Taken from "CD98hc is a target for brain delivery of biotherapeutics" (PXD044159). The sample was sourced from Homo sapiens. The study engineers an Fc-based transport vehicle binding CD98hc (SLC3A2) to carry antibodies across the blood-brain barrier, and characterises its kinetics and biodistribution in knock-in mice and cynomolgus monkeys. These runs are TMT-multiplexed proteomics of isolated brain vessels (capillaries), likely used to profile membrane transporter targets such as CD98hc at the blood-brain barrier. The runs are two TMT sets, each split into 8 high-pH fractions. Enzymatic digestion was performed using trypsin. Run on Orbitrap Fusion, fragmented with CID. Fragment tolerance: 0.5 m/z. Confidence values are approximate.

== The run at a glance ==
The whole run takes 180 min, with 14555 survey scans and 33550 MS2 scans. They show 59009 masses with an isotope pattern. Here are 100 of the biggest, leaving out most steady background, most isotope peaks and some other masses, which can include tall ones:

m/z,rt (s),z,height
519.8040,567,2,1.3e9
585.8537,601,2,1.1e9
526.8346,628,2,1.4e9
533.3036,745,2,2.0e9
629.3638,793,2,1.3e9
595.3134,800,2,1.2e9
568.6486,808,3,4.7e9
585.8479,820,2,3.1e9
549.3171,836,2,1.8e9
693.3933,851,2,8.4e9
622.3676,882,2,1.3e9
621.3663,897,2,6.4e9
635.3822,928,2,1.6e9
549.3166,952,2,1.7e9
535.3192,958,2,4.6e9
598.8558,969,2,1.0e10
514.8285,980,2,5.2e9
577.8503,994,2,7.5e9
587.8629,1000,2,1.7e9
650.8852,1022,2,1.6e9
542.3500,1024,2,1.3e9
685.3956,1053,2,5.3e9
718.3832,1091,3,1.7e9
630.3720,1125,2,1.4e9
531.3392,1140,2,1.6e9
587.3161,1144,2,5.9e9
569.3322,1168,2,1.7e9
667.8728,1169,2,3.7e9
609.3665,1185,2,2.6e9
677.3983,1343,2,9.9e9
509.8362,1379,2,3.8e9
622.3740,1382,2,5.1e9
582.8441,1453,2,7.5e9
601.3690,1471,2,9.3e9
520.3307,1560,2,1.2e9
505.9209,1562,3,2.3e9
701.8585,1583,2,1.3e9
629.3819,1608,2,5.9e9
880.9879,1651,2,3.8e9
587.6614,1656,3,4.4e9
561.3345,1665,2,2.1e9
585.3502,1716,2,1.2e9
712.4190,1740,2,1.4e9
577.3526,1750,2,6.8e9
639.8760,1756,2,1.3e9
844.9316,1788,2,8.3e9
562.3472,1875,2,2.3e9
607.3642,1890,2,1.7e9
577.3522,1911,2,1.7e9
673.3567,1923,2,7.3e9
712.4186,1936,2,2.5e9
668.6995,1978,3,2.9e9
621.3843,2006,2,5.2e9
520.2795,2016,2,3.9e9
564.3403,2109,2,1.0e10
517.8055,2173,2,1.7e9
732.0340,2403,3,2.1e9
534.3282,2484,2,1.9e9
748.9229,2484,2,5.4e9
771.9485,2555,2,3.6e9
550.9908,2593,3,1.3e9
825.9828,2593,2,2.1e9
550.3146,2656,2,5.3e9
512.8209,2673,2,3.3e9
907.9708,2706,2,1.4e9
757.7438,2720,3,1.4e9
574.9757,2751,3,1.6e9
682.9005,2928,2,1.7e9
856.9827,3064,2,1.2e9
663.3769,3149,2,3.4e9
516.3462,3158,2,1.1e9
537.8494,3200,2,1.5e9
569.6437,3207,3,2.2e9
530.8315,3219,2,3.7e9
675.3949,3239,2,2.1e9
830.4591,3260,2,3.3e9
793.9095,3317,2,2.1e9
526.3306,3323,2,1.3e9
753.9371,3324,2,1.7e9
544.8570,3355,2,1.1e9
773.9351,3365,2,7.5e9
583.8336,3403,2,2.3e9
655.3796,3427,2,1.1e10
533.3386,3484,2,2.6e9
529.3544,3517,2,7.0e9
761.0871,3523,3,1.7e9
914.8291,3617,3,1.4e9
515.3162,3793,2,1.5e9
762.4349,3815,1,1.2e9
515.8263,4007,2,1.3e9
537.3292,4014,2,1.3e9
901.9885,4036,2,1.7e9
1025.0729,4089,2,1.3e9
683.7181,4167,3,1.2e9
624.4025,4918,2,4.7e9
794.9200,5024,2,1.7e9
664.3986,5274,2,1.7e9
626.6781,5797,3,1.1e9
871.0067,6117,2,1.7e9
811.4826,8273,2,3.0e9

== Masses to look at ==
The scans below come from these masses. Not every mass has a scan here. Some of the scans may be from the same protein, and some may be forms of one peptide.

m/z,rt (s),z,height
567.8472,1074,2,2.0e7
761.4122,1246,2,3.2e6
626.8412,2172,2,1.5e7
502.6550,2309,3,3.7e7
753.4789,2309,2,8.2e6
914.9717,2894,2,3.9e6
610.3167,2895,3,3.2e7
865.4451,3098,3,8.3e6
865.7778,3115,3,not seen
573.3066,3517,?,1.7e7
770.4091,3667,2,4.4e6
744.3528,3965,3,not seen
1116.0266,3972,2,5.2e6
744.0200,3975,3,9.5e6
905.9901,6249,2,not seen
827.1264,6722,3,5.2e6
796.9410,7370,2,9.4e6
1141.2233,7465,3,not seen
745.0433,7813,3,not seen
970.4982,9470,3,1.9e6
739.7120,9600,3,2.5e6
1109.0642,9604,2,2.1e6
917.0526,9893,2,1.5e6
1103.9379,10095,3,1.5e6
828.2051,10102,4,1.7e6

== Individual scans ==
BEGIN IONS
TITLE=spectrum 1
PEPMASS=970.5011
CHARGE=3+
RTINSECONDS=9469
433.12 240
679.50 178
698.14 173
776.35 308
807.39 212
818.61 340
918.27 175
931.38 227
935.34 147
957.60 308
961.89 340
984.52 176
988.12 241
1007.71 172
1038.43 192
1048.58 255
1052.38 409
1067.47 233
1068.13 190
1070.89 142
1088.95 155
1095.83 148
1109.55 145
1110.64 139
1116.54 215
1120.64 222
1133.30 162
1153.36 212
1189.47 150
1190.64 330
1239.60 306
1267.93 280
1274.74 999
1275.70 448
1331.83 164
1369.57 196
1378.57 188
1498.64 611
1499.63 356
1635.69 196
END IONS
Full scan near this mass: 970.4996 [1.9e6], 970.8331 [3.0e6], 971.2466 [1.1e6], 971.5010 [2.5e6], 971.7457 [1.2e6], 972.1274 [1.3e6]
First choice: (+229.16)-NFIGDYIGMEEHPELQQFVGK(+229.16) (confident)
Matched peaks: y2 (433.12), y4 (679.50), b5 (776.35), y5 (807.39), b12^2+ (818.61), b14^2+ (931.38), y6 (935.34), b15^2+ (988.12), y7 (1048.58), b16^2+ or b7 (1052.38), y16^2+ (1067.47), b8 (1109.55), y18^2+ (1153.36), b18^2+ (1189.47), b19^2+ (1239.60), b20^2+ (1267.93), y9 (1274.74), y9 isotope (1275.70), b10 (1369.57), b11 (1498.64), b11 isotope (1499.63), b12 (1635.69)

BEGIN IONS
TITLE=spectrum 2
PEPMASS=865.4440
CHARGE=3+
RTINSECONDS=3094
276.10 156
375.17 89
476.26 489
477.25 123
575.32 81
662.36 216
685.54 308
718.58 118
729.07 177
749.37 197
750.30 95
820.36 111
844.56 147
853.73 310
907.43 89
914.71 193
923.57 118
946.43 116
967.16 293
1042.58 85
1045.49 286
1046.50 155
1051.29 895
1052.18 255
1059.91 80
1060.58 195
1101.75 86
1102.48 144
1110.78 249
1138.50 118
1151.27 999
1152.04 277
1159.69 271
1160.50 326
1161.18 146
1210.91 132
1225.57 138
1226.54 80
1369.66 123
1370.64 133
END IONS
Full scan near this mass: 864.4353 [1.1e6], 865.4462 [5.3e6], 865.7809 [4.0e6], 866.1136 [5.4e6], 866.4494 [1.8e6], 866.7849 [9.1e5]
First choice: (+229.16)-ASASGSGAQVGGPISSGSSASSVTVTR (confident)
Matched peaks: y2 (276.10), y3 (375.17), y4 (476.26), y4 isotope (477.25), y5 (575.32), y6 (662.36), b14^2+ (685.54), y15^2+ (718.58), b15^2+ (729.07), y7 (749.37), y7 isotope (750.30), y8 (820.36), b18^2+ (844.56), y9 (907.43), b20^2+ (923.57), b9 (946.43), b21^2+ (967.16), b10 (1045.49), b10 isotope (1046.50), b23-H2O^2+ or y11 (1051.29), b24-H2O^2+ (1101.75), b11 (1102.48), b24^2+ (1110.78), y12 (1138.50), b25-H2O^2+ (1151.27), b12 (1159.69), b25^2+ (1160.50), b26^2+ (1210.91), y13 (1225.57), y13 isotope (1226.54), b14 (1369.66)

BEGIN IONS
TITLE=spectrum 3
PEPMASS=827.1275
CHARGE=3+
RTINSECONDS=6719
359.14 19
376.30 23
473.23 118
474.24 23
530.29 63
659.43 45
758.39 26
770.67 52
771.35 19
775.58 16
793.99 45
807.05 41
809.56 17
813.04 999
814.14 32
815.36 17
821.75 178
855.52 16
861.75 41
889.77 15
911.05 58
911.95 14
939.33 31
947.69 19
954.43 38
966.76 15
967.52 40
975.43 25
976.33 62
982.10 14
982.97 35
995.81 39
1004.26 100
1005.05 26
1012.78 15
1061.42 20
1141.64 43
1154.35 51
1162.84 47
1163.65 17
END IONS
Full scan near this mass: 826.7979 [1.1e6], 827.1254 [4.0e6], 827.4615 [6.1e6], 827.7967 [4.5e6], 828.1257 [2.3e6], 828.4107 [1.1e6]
First choice: (+229.16)-LSGDQITLPTTVDYSSVPK(+229.16) (tentative)
Matched peaks: y1 (376.30), y2 (473.23), y2 isotope (474.24), y4 (659.43), b15^2+ (911.05), b16^2+ (954.43), b17^2+ (1004.26)

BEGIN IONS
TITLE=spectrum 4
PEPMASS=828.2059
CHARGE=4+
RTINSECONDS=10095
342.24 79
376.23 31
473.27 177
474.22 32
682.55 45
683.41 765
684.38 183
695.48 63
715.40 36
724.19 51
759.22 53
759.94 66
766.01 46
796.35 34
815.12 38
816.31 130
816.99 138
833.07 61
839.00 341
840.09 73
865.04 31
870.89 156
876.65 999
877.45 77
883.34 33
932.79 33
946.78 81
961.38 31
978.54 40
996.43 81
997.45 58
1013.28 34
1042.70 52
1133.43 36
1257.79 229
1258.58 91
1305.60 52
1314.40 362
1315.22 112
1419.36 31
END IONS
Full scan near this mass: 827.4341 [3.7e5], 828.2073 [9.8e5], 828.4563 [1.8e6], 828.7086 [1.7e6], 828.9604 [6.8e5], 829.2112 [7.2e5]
First choice: HGLANLTAELLQQGANPNLQTEEALPLPK(+229.16) (fairly confident)
Matched peaks: y4^2+ (342.24), y1 (376.23), y2 (473.27), y2 isotope (474.22), y4 (683.41), y4 isotope (684.38), b13^2+ (695.48), b14^2+ (724.19), b15^2+ (759.22), y5 (796.35), b16^2+ (816.31), b17^2+ (865.04), y15^2+ (932.79), y16^2+ (961.38), y7 (996.43), y7 isotope (997.45), b20^2+ (1042.70), b11 (1133.43), b24^2+ or y21-H2O^2+ (1257.79), b25^2+ (1314.40), b27^2+ (1419.36)

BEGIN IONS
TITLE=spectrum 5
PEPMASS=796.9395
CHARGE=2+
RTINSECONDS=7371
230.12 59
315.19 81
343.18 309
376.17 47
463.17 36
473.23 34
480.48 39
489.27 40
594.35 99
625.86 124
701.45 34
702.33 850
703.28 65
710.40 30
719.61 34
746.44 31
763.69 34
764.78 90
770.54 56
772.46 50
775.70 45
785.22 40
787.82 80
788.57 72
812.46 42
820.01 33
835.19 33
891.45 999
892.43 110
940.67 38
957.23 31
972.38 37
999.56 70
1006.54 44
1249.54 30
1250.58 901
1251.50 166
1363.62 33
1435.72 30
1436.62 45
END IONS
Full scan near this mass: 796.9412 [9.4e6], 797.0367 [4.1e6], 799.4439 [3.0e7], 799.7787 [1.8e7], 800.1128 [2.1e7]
First choice: (+229.16)-IPFDPAEMSK(+229.16) (confident)
Matched peaks: a1 (315.19), b1 (343.18), y1 (376.17), y2 (463.17), y3 (594.35), y9^2+ (625.86), b4 (702.33), b4 isotope (703.28), parent-H2O^2+ (787.82), y6 (891.45), y6 isotope (892.43), b7 (999.56), y7 (1006.54), y9 (1250.58), y9 isotope (1251.50)

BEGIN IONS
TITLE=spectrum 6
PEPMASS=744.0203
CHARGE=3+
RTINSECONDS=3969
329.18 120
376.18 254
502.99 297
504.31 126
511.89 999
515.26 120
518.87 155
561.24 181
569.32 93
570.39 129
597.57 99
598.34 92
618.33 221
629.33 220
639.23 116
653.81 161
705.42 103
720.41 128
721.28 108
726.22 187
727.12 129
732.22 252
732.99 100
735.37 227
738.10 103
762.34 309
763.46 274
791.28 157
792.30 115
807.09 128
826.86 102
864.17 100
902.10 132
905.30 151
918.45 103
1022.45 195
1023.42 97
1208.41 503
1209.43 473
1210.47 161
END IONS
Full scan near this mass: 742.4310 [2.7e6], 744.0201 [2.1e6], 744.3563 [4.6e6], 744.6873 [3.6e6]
First choice: (+229.16)-MGGGGAMNMGDPYGSGGQK(+229.16) (confident)
Matched peaks: y1 (376.18), y2 (504.31), y8^2+ (511.89), b9^2+ (518.87), y3 (561.24), y9^2+ (569.32), y4 (618.33), y5 (705.42), y12^2+ (720.41), parent-H2O^3+ (738.10), y6 (762.34), b7 (791.28), b15^2+ (807.09), b8 (905.30), y8 (1022.45), y8 isotope (1023.42), b11 (1208.41), b11 isotope (1209.43)

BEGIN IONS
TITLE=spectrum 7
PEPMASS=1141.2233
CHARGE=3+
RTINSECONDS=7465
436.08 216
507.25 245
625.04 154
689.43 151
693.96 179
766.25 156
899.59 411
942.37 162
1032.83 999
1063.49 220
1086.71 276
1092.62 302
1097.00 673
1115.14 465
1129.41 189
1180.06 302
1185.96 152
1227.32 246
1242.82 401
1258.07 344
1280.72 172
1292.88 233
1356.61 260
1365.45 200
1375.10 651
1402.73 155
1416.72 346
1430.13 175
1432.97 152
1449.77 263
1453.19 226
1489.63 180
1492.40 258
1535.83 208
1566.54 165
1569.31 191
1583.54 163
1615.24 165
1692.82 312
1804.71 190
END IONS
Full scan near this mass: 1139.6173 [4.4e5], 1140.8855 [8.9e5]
First choice: not identified

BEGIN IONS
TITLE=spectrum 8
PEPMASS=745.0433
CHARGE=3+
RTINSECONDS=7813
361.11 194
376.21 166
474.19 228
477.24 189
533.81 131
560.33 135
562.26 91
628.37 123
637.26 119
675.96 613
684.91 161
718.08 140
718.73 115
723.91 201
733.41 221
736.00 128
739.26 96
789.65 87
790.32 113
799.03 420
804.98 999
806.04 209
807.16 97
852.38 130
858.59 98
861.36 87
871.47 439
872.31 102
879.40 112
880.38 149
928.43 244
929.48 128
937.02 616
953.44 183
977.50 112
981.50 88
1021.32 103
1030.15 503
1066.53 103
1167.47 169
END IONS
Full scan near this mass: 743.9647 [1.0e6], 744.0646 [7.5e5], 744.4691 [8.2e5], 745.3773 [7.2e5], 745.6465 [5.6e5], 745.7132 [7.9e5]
First choice: (+229.16)-VLYSNM(+15.99)LGEENTYLWR (fairly confident)
Matched peaks: y2 (361.11), y3 (474.19), b8^2+ (562.26), y4 (637.26), b12^2+ (799.03), y6 (852.38), b13-H2O^2+ (871.47), b13^2+ (880.38), b14^2+ (937.02), b6 (953.44), y7 (981.50), b15^2+ (1030.15), b7 (1066.53), y9 (1167.47)

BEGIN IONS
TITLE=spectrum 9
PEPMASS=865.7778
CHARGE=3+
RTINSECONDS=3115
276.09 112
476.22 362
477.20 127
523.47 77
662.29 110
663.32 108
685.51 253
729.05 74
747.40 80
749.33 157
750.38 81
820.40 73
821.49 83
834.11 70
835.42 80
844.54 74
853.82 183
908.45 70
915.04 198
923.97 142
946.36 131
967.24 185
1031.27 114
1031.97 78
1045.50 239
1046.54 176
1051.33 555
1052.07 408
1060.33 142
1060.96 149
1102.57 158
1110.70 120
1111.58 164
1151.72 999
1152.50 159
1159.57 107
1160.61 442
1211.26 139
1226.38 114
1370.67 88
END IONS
First choice: (+229.16)-ASASGSGAQVGGPISSGSSASSVTVTR as its M+1 isotope (tentative)
Matched peaks: y2 (276.09), y4 (476.22), y4 isotope (477.20), b10^2+ (523.47), y6 (662.29), b14^2+ (685.51), b15^2+ (729.05), y7 (749.33), y7 isotope (750.38), y8 (820.40), b18-H2O^2+ (835.42), b18^2+ (844.54), b9 (946.36), b21^2+ (967.24), b10 (1045.50), b10 isotope (1046.54), y11 (1051.33), b11 (1102.57), b24^2+ (1110.70), b12 (1159.57)

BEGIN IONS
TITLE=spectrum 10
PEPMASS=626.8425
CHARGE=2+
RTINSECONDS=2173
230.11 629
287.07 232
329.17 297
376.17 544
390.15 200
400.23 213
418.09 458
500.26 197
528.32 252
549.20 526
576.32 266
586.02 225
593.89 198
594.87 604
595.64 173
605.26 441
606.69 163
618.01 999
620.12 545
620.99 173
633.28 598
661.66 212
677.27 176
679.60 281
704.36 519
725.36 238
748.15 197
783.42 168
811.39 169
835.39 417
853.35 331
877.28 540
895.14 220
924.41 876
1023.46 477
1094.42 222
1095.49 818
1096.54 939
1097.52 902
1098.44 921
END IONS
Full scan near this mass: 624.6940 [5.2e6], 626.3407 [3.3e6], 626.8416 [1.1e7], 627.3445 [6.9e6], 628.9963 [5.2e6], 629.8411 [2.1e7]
First choice: (+229.16)-GMMAGAEK(+229.16) (confident)
Matched peaks: b1 (287.07), y1 (376.17), a2 (390.15), b2-H2O (400.23), b2 (418.09), b3 (549.20), y3 (576.32), parent-H2O^2+ (618.01), b4 (620.12), b4 isotope (620.99), y4 (633.28), b5 (677.27), y5 (704.36), b6 (748.15), y6 (835.39), b7 (877.28)

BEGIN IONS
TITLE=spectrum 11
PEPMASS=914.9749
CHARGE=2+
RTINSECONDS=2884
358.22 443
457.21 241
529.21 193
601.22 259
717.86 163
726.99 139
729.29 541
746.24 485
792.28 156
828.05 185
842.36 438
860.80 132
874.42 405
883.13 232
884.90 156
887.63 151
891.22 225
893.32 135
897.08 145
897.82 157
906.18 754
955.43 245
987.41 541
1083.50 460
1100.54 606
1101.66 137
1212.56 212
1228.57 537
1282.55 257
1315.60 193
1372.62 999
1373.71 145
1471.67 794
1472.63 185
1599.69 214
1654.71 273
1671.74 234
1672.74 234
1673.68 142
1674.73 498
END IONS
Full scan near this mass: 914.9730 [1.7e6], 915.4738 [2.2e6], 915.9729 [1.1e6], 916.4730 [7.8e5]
First choice: (+229.16)-QVC(+57.02)EQLIQSHMAR (confident)
Matched peaks: b1 (358.22), b2 (457.21), y5 (601.22), b10^2+ (726.99), y6 (729.29), b4 (746.24), b11^2+ (792.28), b12^2+ (828.05), y7 (842.36), b5 (874.42), parent-H2O^2+ (906.18), y8 (955.43), b6 (987.41), y9 (1083.50), b7 (1100.54), b7 isotope (1101.66), y10 (1212.56), b8 (1228.57), b9 (1315.60), y11 (1372.62), y11 isotope (1373.71), y12 (1471.67), y12 isotope (1472.63), b12 (1654.71)

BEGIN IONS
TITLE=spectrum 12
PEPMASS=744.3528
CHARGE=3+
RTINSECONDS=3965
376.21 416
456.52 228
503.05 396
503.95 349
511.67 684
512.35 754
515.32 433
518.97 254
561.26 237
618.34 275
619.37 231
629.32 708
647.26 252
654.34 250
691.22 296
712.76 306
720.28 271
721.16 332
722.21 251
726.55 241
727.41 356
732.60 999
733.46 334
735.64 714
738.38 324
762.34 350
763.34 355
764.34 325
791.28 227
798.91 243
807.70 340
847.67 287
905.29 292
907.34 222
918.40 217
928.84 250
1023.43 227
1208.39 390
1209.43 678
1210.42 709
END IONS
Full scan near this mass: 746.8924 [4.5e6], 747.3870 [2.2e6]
First choice: (+229.16)-MGGGGAMNMGDPYGSGGQK(+229.16) as its M+1 isotope (leaning)
Matched peaks: y1 (376.21), y8^2+ (511.67), b9^2+ (518.97), y3 (561.26), y4 (618.34), y11-H2O^2+ (654.34), y12^2+ (720.28), y6 (762.34), b14^2+ (763.34), b7 (791.28), b8 (905.29), y17^2+ or y7-H2O (907.34), b11 (1208.39)

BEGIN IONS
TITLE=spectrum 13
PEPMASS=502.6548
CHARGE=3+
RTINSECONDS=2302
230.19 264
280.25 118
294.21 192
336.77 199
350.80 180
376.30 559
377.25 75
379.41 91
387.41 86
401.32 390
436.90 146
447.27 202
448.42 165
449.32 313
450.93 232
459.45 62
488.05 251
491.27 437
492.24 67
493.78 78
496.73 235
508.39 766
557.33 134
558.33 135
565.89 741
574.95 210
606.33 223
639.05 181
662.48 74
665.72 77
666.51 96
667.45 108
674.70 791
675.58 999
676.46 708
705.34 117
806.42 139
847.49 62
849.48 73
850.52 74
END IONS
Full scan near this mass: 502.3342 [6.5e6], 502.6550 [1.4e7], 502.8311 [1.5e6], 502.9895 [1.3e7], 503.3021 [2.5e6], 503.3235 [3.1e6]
First choice: (+229.16)-K(+229.16)LAETEK(+229.16) (fairly confident)
Matched peaks: b1^2+ (294.21), b2^2+ (350.80), y1 (376.30), y1 isotope (377.25), b4^2+ (450.93), parent-H2O^3+ (496.73), b6^2+ (565.89), y3 (606.33), y5 (806.42)

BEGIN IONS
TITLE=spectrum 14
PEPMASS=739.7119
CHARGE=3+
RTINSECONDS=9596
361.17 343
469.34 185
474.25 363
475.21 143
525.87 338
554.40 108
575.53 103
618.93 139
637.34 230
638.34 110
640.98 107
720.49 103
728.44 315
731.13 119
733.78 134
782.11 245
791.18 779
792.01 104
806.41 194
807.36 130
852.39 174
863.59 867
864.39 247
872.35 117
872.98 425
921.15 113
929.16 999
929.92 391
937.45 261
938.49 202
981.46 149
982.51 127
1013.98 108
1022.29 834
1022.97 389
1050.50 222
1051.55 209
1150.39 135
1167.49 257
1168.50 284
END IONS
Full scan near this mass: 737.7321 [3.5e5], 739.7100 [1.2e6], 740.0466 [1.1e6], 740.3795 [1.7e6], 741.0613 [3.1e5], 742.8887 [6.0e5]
Relative to scan 8, this peptide measures about 15.99 Da lighter. Recurring here: scan 8's y2, y3, y4, y6, y7 and y9. Shifted by that mass, divided by the ion's charge: scan 8's b6 to 937.45, b7 to 1050.50, b8^2+ to 554.40, b12^2+ to 791.18, b13^2+ to 872.35.
First choice: (+229.16)-VLYSNMLGEENTYLWR (confident)
Matched peaks: y2 (361.17), b6^2+ (469.34), y3 (474.25), y3 isotope (475.21), b7^2+ (525.87), b8^2+ (554.40), b9^2+ (618.93), y4 (637.34), y4 isotope (638.34), y10^2+ (640.98), parent-H2O^3+ (733.78), b12^2+ (791.18), b5 (806.41), b5 isotope (807.36), y6 (852.39), b13-H2O^2+ (863.59), b13^2+ (872.35), b14^2+ (929.16), b6 (937.45), y7 (981.46), b15^2+ (1022.29), b7 (1050.50), y9 (1167.49)

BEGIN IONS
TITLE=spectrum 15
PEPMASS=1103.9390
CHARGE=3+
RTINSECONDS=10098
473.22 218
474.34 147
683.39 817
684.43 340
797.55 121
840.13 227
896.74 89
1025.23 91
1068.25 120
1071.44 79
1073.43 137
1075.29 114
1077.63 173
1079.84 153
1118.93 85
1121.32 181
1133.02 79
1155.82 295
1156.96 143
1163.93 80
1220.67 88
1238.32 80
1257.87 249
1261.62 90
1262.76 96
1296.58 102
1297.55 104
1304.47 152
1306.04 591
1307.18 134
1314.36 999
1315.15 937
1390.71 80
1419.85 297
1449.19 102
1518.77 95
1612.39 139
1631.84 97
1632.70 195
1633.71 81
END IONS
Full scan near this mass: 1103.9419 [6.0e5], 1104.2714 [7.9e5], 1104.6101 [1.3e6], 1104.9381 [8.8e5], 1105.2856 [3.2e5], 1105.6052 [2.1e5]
Same neutral mass as scan 4, in a different charge state and at about the same time. Shared peaks include scan 4's b25^2+, y2 and y4.
First choice: HGLANLTAELLQQGANPNLQTEEALPLPK(+229.16) (tentative)
Matched peaks: y2 (473.22), y4 (683.39), y4 isotope (684.43), y13^2+ (840.13), y17^2+ (1025.23), b24^2+ or y21-H2O^2+ (1257.87), b12 (1261.62), b25^2+ (1314.36), b16 (1631.84)

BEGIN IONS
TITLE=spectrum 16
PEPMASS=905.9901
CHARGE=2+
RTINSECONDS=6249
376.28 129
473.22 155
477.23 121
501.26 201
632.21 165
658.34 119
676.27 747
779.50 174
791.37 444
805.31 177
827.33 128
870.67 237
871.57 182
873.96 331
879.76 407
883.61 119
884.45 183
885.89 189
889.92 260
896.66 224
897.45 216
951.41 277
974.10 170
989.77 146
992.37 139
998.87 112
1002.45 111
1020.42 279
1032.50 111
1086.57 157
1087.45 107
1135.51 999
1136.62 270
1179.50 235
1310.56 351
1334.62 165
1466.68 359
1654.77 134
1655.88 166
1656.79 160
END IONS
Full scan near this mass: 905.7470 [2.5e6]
First choice: (+229.16)-DGVMFQIDQATK(+229.16) (confident)
Matched peaks: y1 (376.28), a3 (473.22), y2 (477.23), b3 (501.26), b4 (632.21), y4-H2O (658.34), y4 (676.27), y5 (791.37), b7-H2O (1002.45), b7 (1020.42), y7 (1032.50), b8 (1135.51), b8 isotope (1136.62), y8 (1179.50), y9 (1310.56), b10 (1334.62), y11 (1466.68)

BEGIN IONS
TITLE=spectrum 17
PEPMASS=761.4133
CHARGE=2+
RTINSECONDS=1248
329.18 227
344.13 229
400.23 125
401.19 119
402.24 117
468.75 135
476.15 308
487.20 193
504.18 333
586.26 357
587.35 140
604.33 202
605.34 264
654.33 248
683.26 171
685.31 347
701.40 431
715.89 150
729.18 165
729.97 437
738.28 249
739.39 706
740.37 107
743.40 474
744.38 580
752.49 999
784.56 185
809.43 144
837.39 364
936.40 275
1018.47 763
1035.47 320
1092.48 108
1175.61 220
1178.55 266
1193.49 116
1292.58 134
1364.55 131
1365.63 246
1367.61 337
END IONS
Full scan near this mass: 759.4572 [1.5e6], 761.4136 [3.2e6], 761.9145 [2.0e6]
First choice: (+229.16)-NC(+57.02)PHVVVGTPGR (confident)
Matched peaks: y3 (329.18), b1 (344.13), b6^2+ (468.75), a2 (476.15), y5 (487.20), b2 (504.18), y6 (586.26), y6 isotope (587.35), y7 (685.31), b4 (738.28), parent-H2O^2+ (752.49), y8 (784.56), a5 (809.43), b5 (837.39), b6 (936.40), y10 (1018.47), b7 (1035.47), b8 (1092.48), b9-H2O (1175.61), y11 (1178.55), b9 (1193.49)

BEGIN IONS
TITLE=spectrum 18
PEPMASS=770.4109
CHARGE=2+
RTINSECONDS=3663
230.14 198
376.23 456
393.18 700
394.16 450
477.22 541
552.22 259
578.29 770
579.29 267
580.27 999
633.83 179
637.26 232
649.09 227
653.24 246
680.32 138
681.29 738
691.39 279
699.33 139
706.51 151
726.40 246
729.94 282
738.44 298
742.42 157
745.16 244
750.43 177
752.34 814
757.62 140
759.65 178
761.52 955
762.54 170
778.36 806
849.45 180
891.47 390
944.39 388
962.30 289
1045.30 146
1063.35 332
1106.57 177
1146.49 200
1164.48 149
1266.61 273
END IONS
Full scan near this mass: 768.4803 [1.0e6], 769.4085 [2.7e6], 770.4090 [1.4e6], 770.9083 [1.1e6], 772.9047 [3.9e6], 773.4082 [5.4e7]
First choice: C(+57.02)IC(+57.02)SQLSLTTK(+229.16) (confident)
Matched peaks: y1 (376.23), y2 (477.22), y3 (578.29), y3 isotope (579.29), y9^2+ (633.83), b5 (649.09), y4 (691.39), b6-NH3 (745.16), parent-H2O^2+ (761.52), y5 (778.36), y6 (891.47), b8-H2O (944.39), b8 (962.30), b9-H2O (1045.30), b9 (1063.35), y8 (1106.57), b10-H2O (1146.49), b10 (1164.48), y9 (1266.61)

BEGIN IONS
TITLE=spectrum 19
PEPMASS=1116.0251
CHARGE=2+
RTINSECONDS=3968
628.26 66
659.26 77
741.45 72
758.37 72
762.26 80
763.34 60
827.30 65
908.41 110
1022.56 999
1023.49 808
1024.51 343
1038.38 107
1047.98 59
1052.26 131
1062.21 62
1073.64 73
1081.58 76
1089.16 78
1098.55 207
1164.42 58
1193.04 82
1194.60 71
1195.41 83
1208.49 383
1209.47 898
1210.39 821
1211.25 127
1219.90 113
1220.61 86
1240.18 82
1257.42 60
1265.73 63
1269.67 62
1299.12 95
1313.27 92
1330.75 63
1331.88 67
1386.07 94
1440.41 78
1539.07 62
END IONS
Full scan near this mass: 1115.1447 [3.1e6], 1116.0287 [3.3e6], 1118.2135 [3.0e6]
First choice: (+229.16)-MGGGGAMNMGDPYGSGGQK(+229.16) as its M+1 isotope (doubtful)
Matched peaks: y6 (762.26), y7-NH3 (908.41), y8 (1022.56), y8 isotope (1023.49), y10 (1194.60), b11 (1208.49)

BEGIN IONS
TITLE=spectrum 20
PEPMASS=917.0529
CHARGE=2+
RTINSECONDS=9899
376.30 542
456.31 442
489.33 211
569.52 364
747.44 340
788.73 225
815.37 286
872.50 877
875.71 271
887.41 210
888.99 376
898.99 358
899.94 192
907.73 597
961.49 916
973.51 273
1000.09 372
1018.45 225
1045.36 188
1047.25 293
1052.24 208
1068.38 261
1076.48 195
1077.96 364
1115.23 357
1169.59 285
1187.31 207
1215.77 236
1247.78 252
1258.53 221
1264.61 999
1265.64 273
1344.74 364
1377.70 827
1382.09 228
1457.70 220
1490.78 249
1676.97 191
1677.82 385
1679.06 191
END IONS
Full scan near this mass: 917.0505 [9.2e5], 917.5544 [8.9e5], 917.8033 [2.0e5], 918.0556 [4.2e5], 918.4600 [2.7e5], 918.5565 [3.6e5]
First choice: (+229.16)-LILSTDTLEELK(+229.16) (confident)
Matched peaks: y1 (376.30), b2 (456.31), y2 (489.33), b3 (569.52), y4 (747.44), b6 (872.50), parent-H2O^2+ (907.73), y6 (961.49), b7 (973.51), y7 (1076.48), b9 (1215.77), y9 (1264.61), y9 isotope (1265.64), b10 (1344.74), y10 (1377.70), b11 (1457.70), y11 (1490.78)

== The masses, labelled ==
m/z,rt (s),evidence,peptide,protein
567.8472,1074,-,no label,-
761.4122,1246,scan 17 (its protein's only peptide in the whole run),(+229.16)-NC(+57.02)PHVVVGTPGR,DDX39A (rests on one peptide)
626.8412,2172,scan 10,(+229.16)-GMMAGAEK(+229.16),RIGI
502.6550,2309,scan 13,(+229.16)-K(+229.16)LAETEK(+229.16),ANKFY1 (or a close relative)
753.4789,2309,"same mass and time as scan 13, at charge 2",(+229.16)-K(+229.16)LAETEK(+229.16),ANKFY1 (or a close relative)
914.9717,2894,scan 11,(+229.16)-QVC(+57.02)EQLIQSHMAR,COL14A1
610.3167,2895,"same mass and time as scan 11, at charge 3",(+229.16)-QVC(+57.02)EQLIQSHMAR,COL14A1
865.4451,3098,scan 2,(+229.16)-ASASGSGAQVGGPISSGSSASSVTVTR,LMNA
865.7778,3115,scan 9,(+229.16)-ASASGSGAQVGGPISSGSSASSVTVTR as its M+1 isotope (uncertain),"LMNA, if the peptide is right"
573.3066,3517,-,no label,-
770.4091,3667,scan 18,C(+57.02)IC(+57.02)SQLSLTTK(+229.16),SCRN1
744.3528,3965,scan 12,(+229.16)-MGGGGAMNMGDPYGSGGQK(+229.16) as its M+1 isotope (uncertain),"SFPQ, if the peptide is right"
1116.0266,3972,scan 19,(+229.16)-MGGGGAMNMGDPYGSGGQK(+229.16) as its M+1 isotope (only a guess),"SFPQ, if the peptide is right"
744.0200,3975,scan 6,(+229.16)-MGGGGAMNMGDPYGSGGQK(+229.16),SFPQ
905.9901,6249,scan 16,(+229.16)-DGVMFQIDQATK(+229.16),EPDR1
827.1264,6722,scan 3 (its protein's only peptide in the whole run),(+229.16)-LSGDQITLPTTVDYSSVPK(+229.16) (uncertain),"EBAG9, if the peptide is right (rests on one peptide)"
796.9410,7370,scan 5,(+229.16)-IPFDPAEMSK(+229.16),RIGI
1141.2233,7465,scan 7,no label,-
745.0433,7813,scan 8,(+229.16)-VLYSNM(+15.99)LGEENTYLWR,SLC25A3
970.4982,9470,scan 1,(+229.16)-NFIGDYIGMEEHPELQQFVGK(+229.16),MYO1E
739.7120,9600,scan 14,(+229.16)-VLYSNMLGEENTYLWR,SLC25A3
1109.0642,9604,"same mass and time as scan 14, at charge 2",(+229.16)-VLYSNMLGEENTYLWR,SLC25A3
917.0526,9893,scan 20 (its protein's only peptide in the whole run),(+229.16)-LILSTDTLEELK(+229.16),UQCC2 (rests on one peptide)
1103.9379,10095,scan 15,HGLANLTAELLQQGANPNLQTEEALPLPK(+229.16) (uncertain),"ANKFY1, if the peptide is right"
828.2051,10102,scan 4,HGLANLTAELLQQGANPNLQTEEALPLPK(+229.16),ANKFY1

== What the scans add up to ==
- Scans 4 and 13: 2 peptides of Rabankyrin-5 (ANKFY1, Q9P2R3). These scans cover residues 26-32 and 501-529 of its 1169 residues. 1 of the peptides could also come from a close relative. Scan 15 may belong here too.
- Scans 5 and 10: 2 peptides of Antiviral innate immune response receptor RIG-I (RIGI, O95786). These scans cover residues 147-154 and 916-925 of its 925 residues.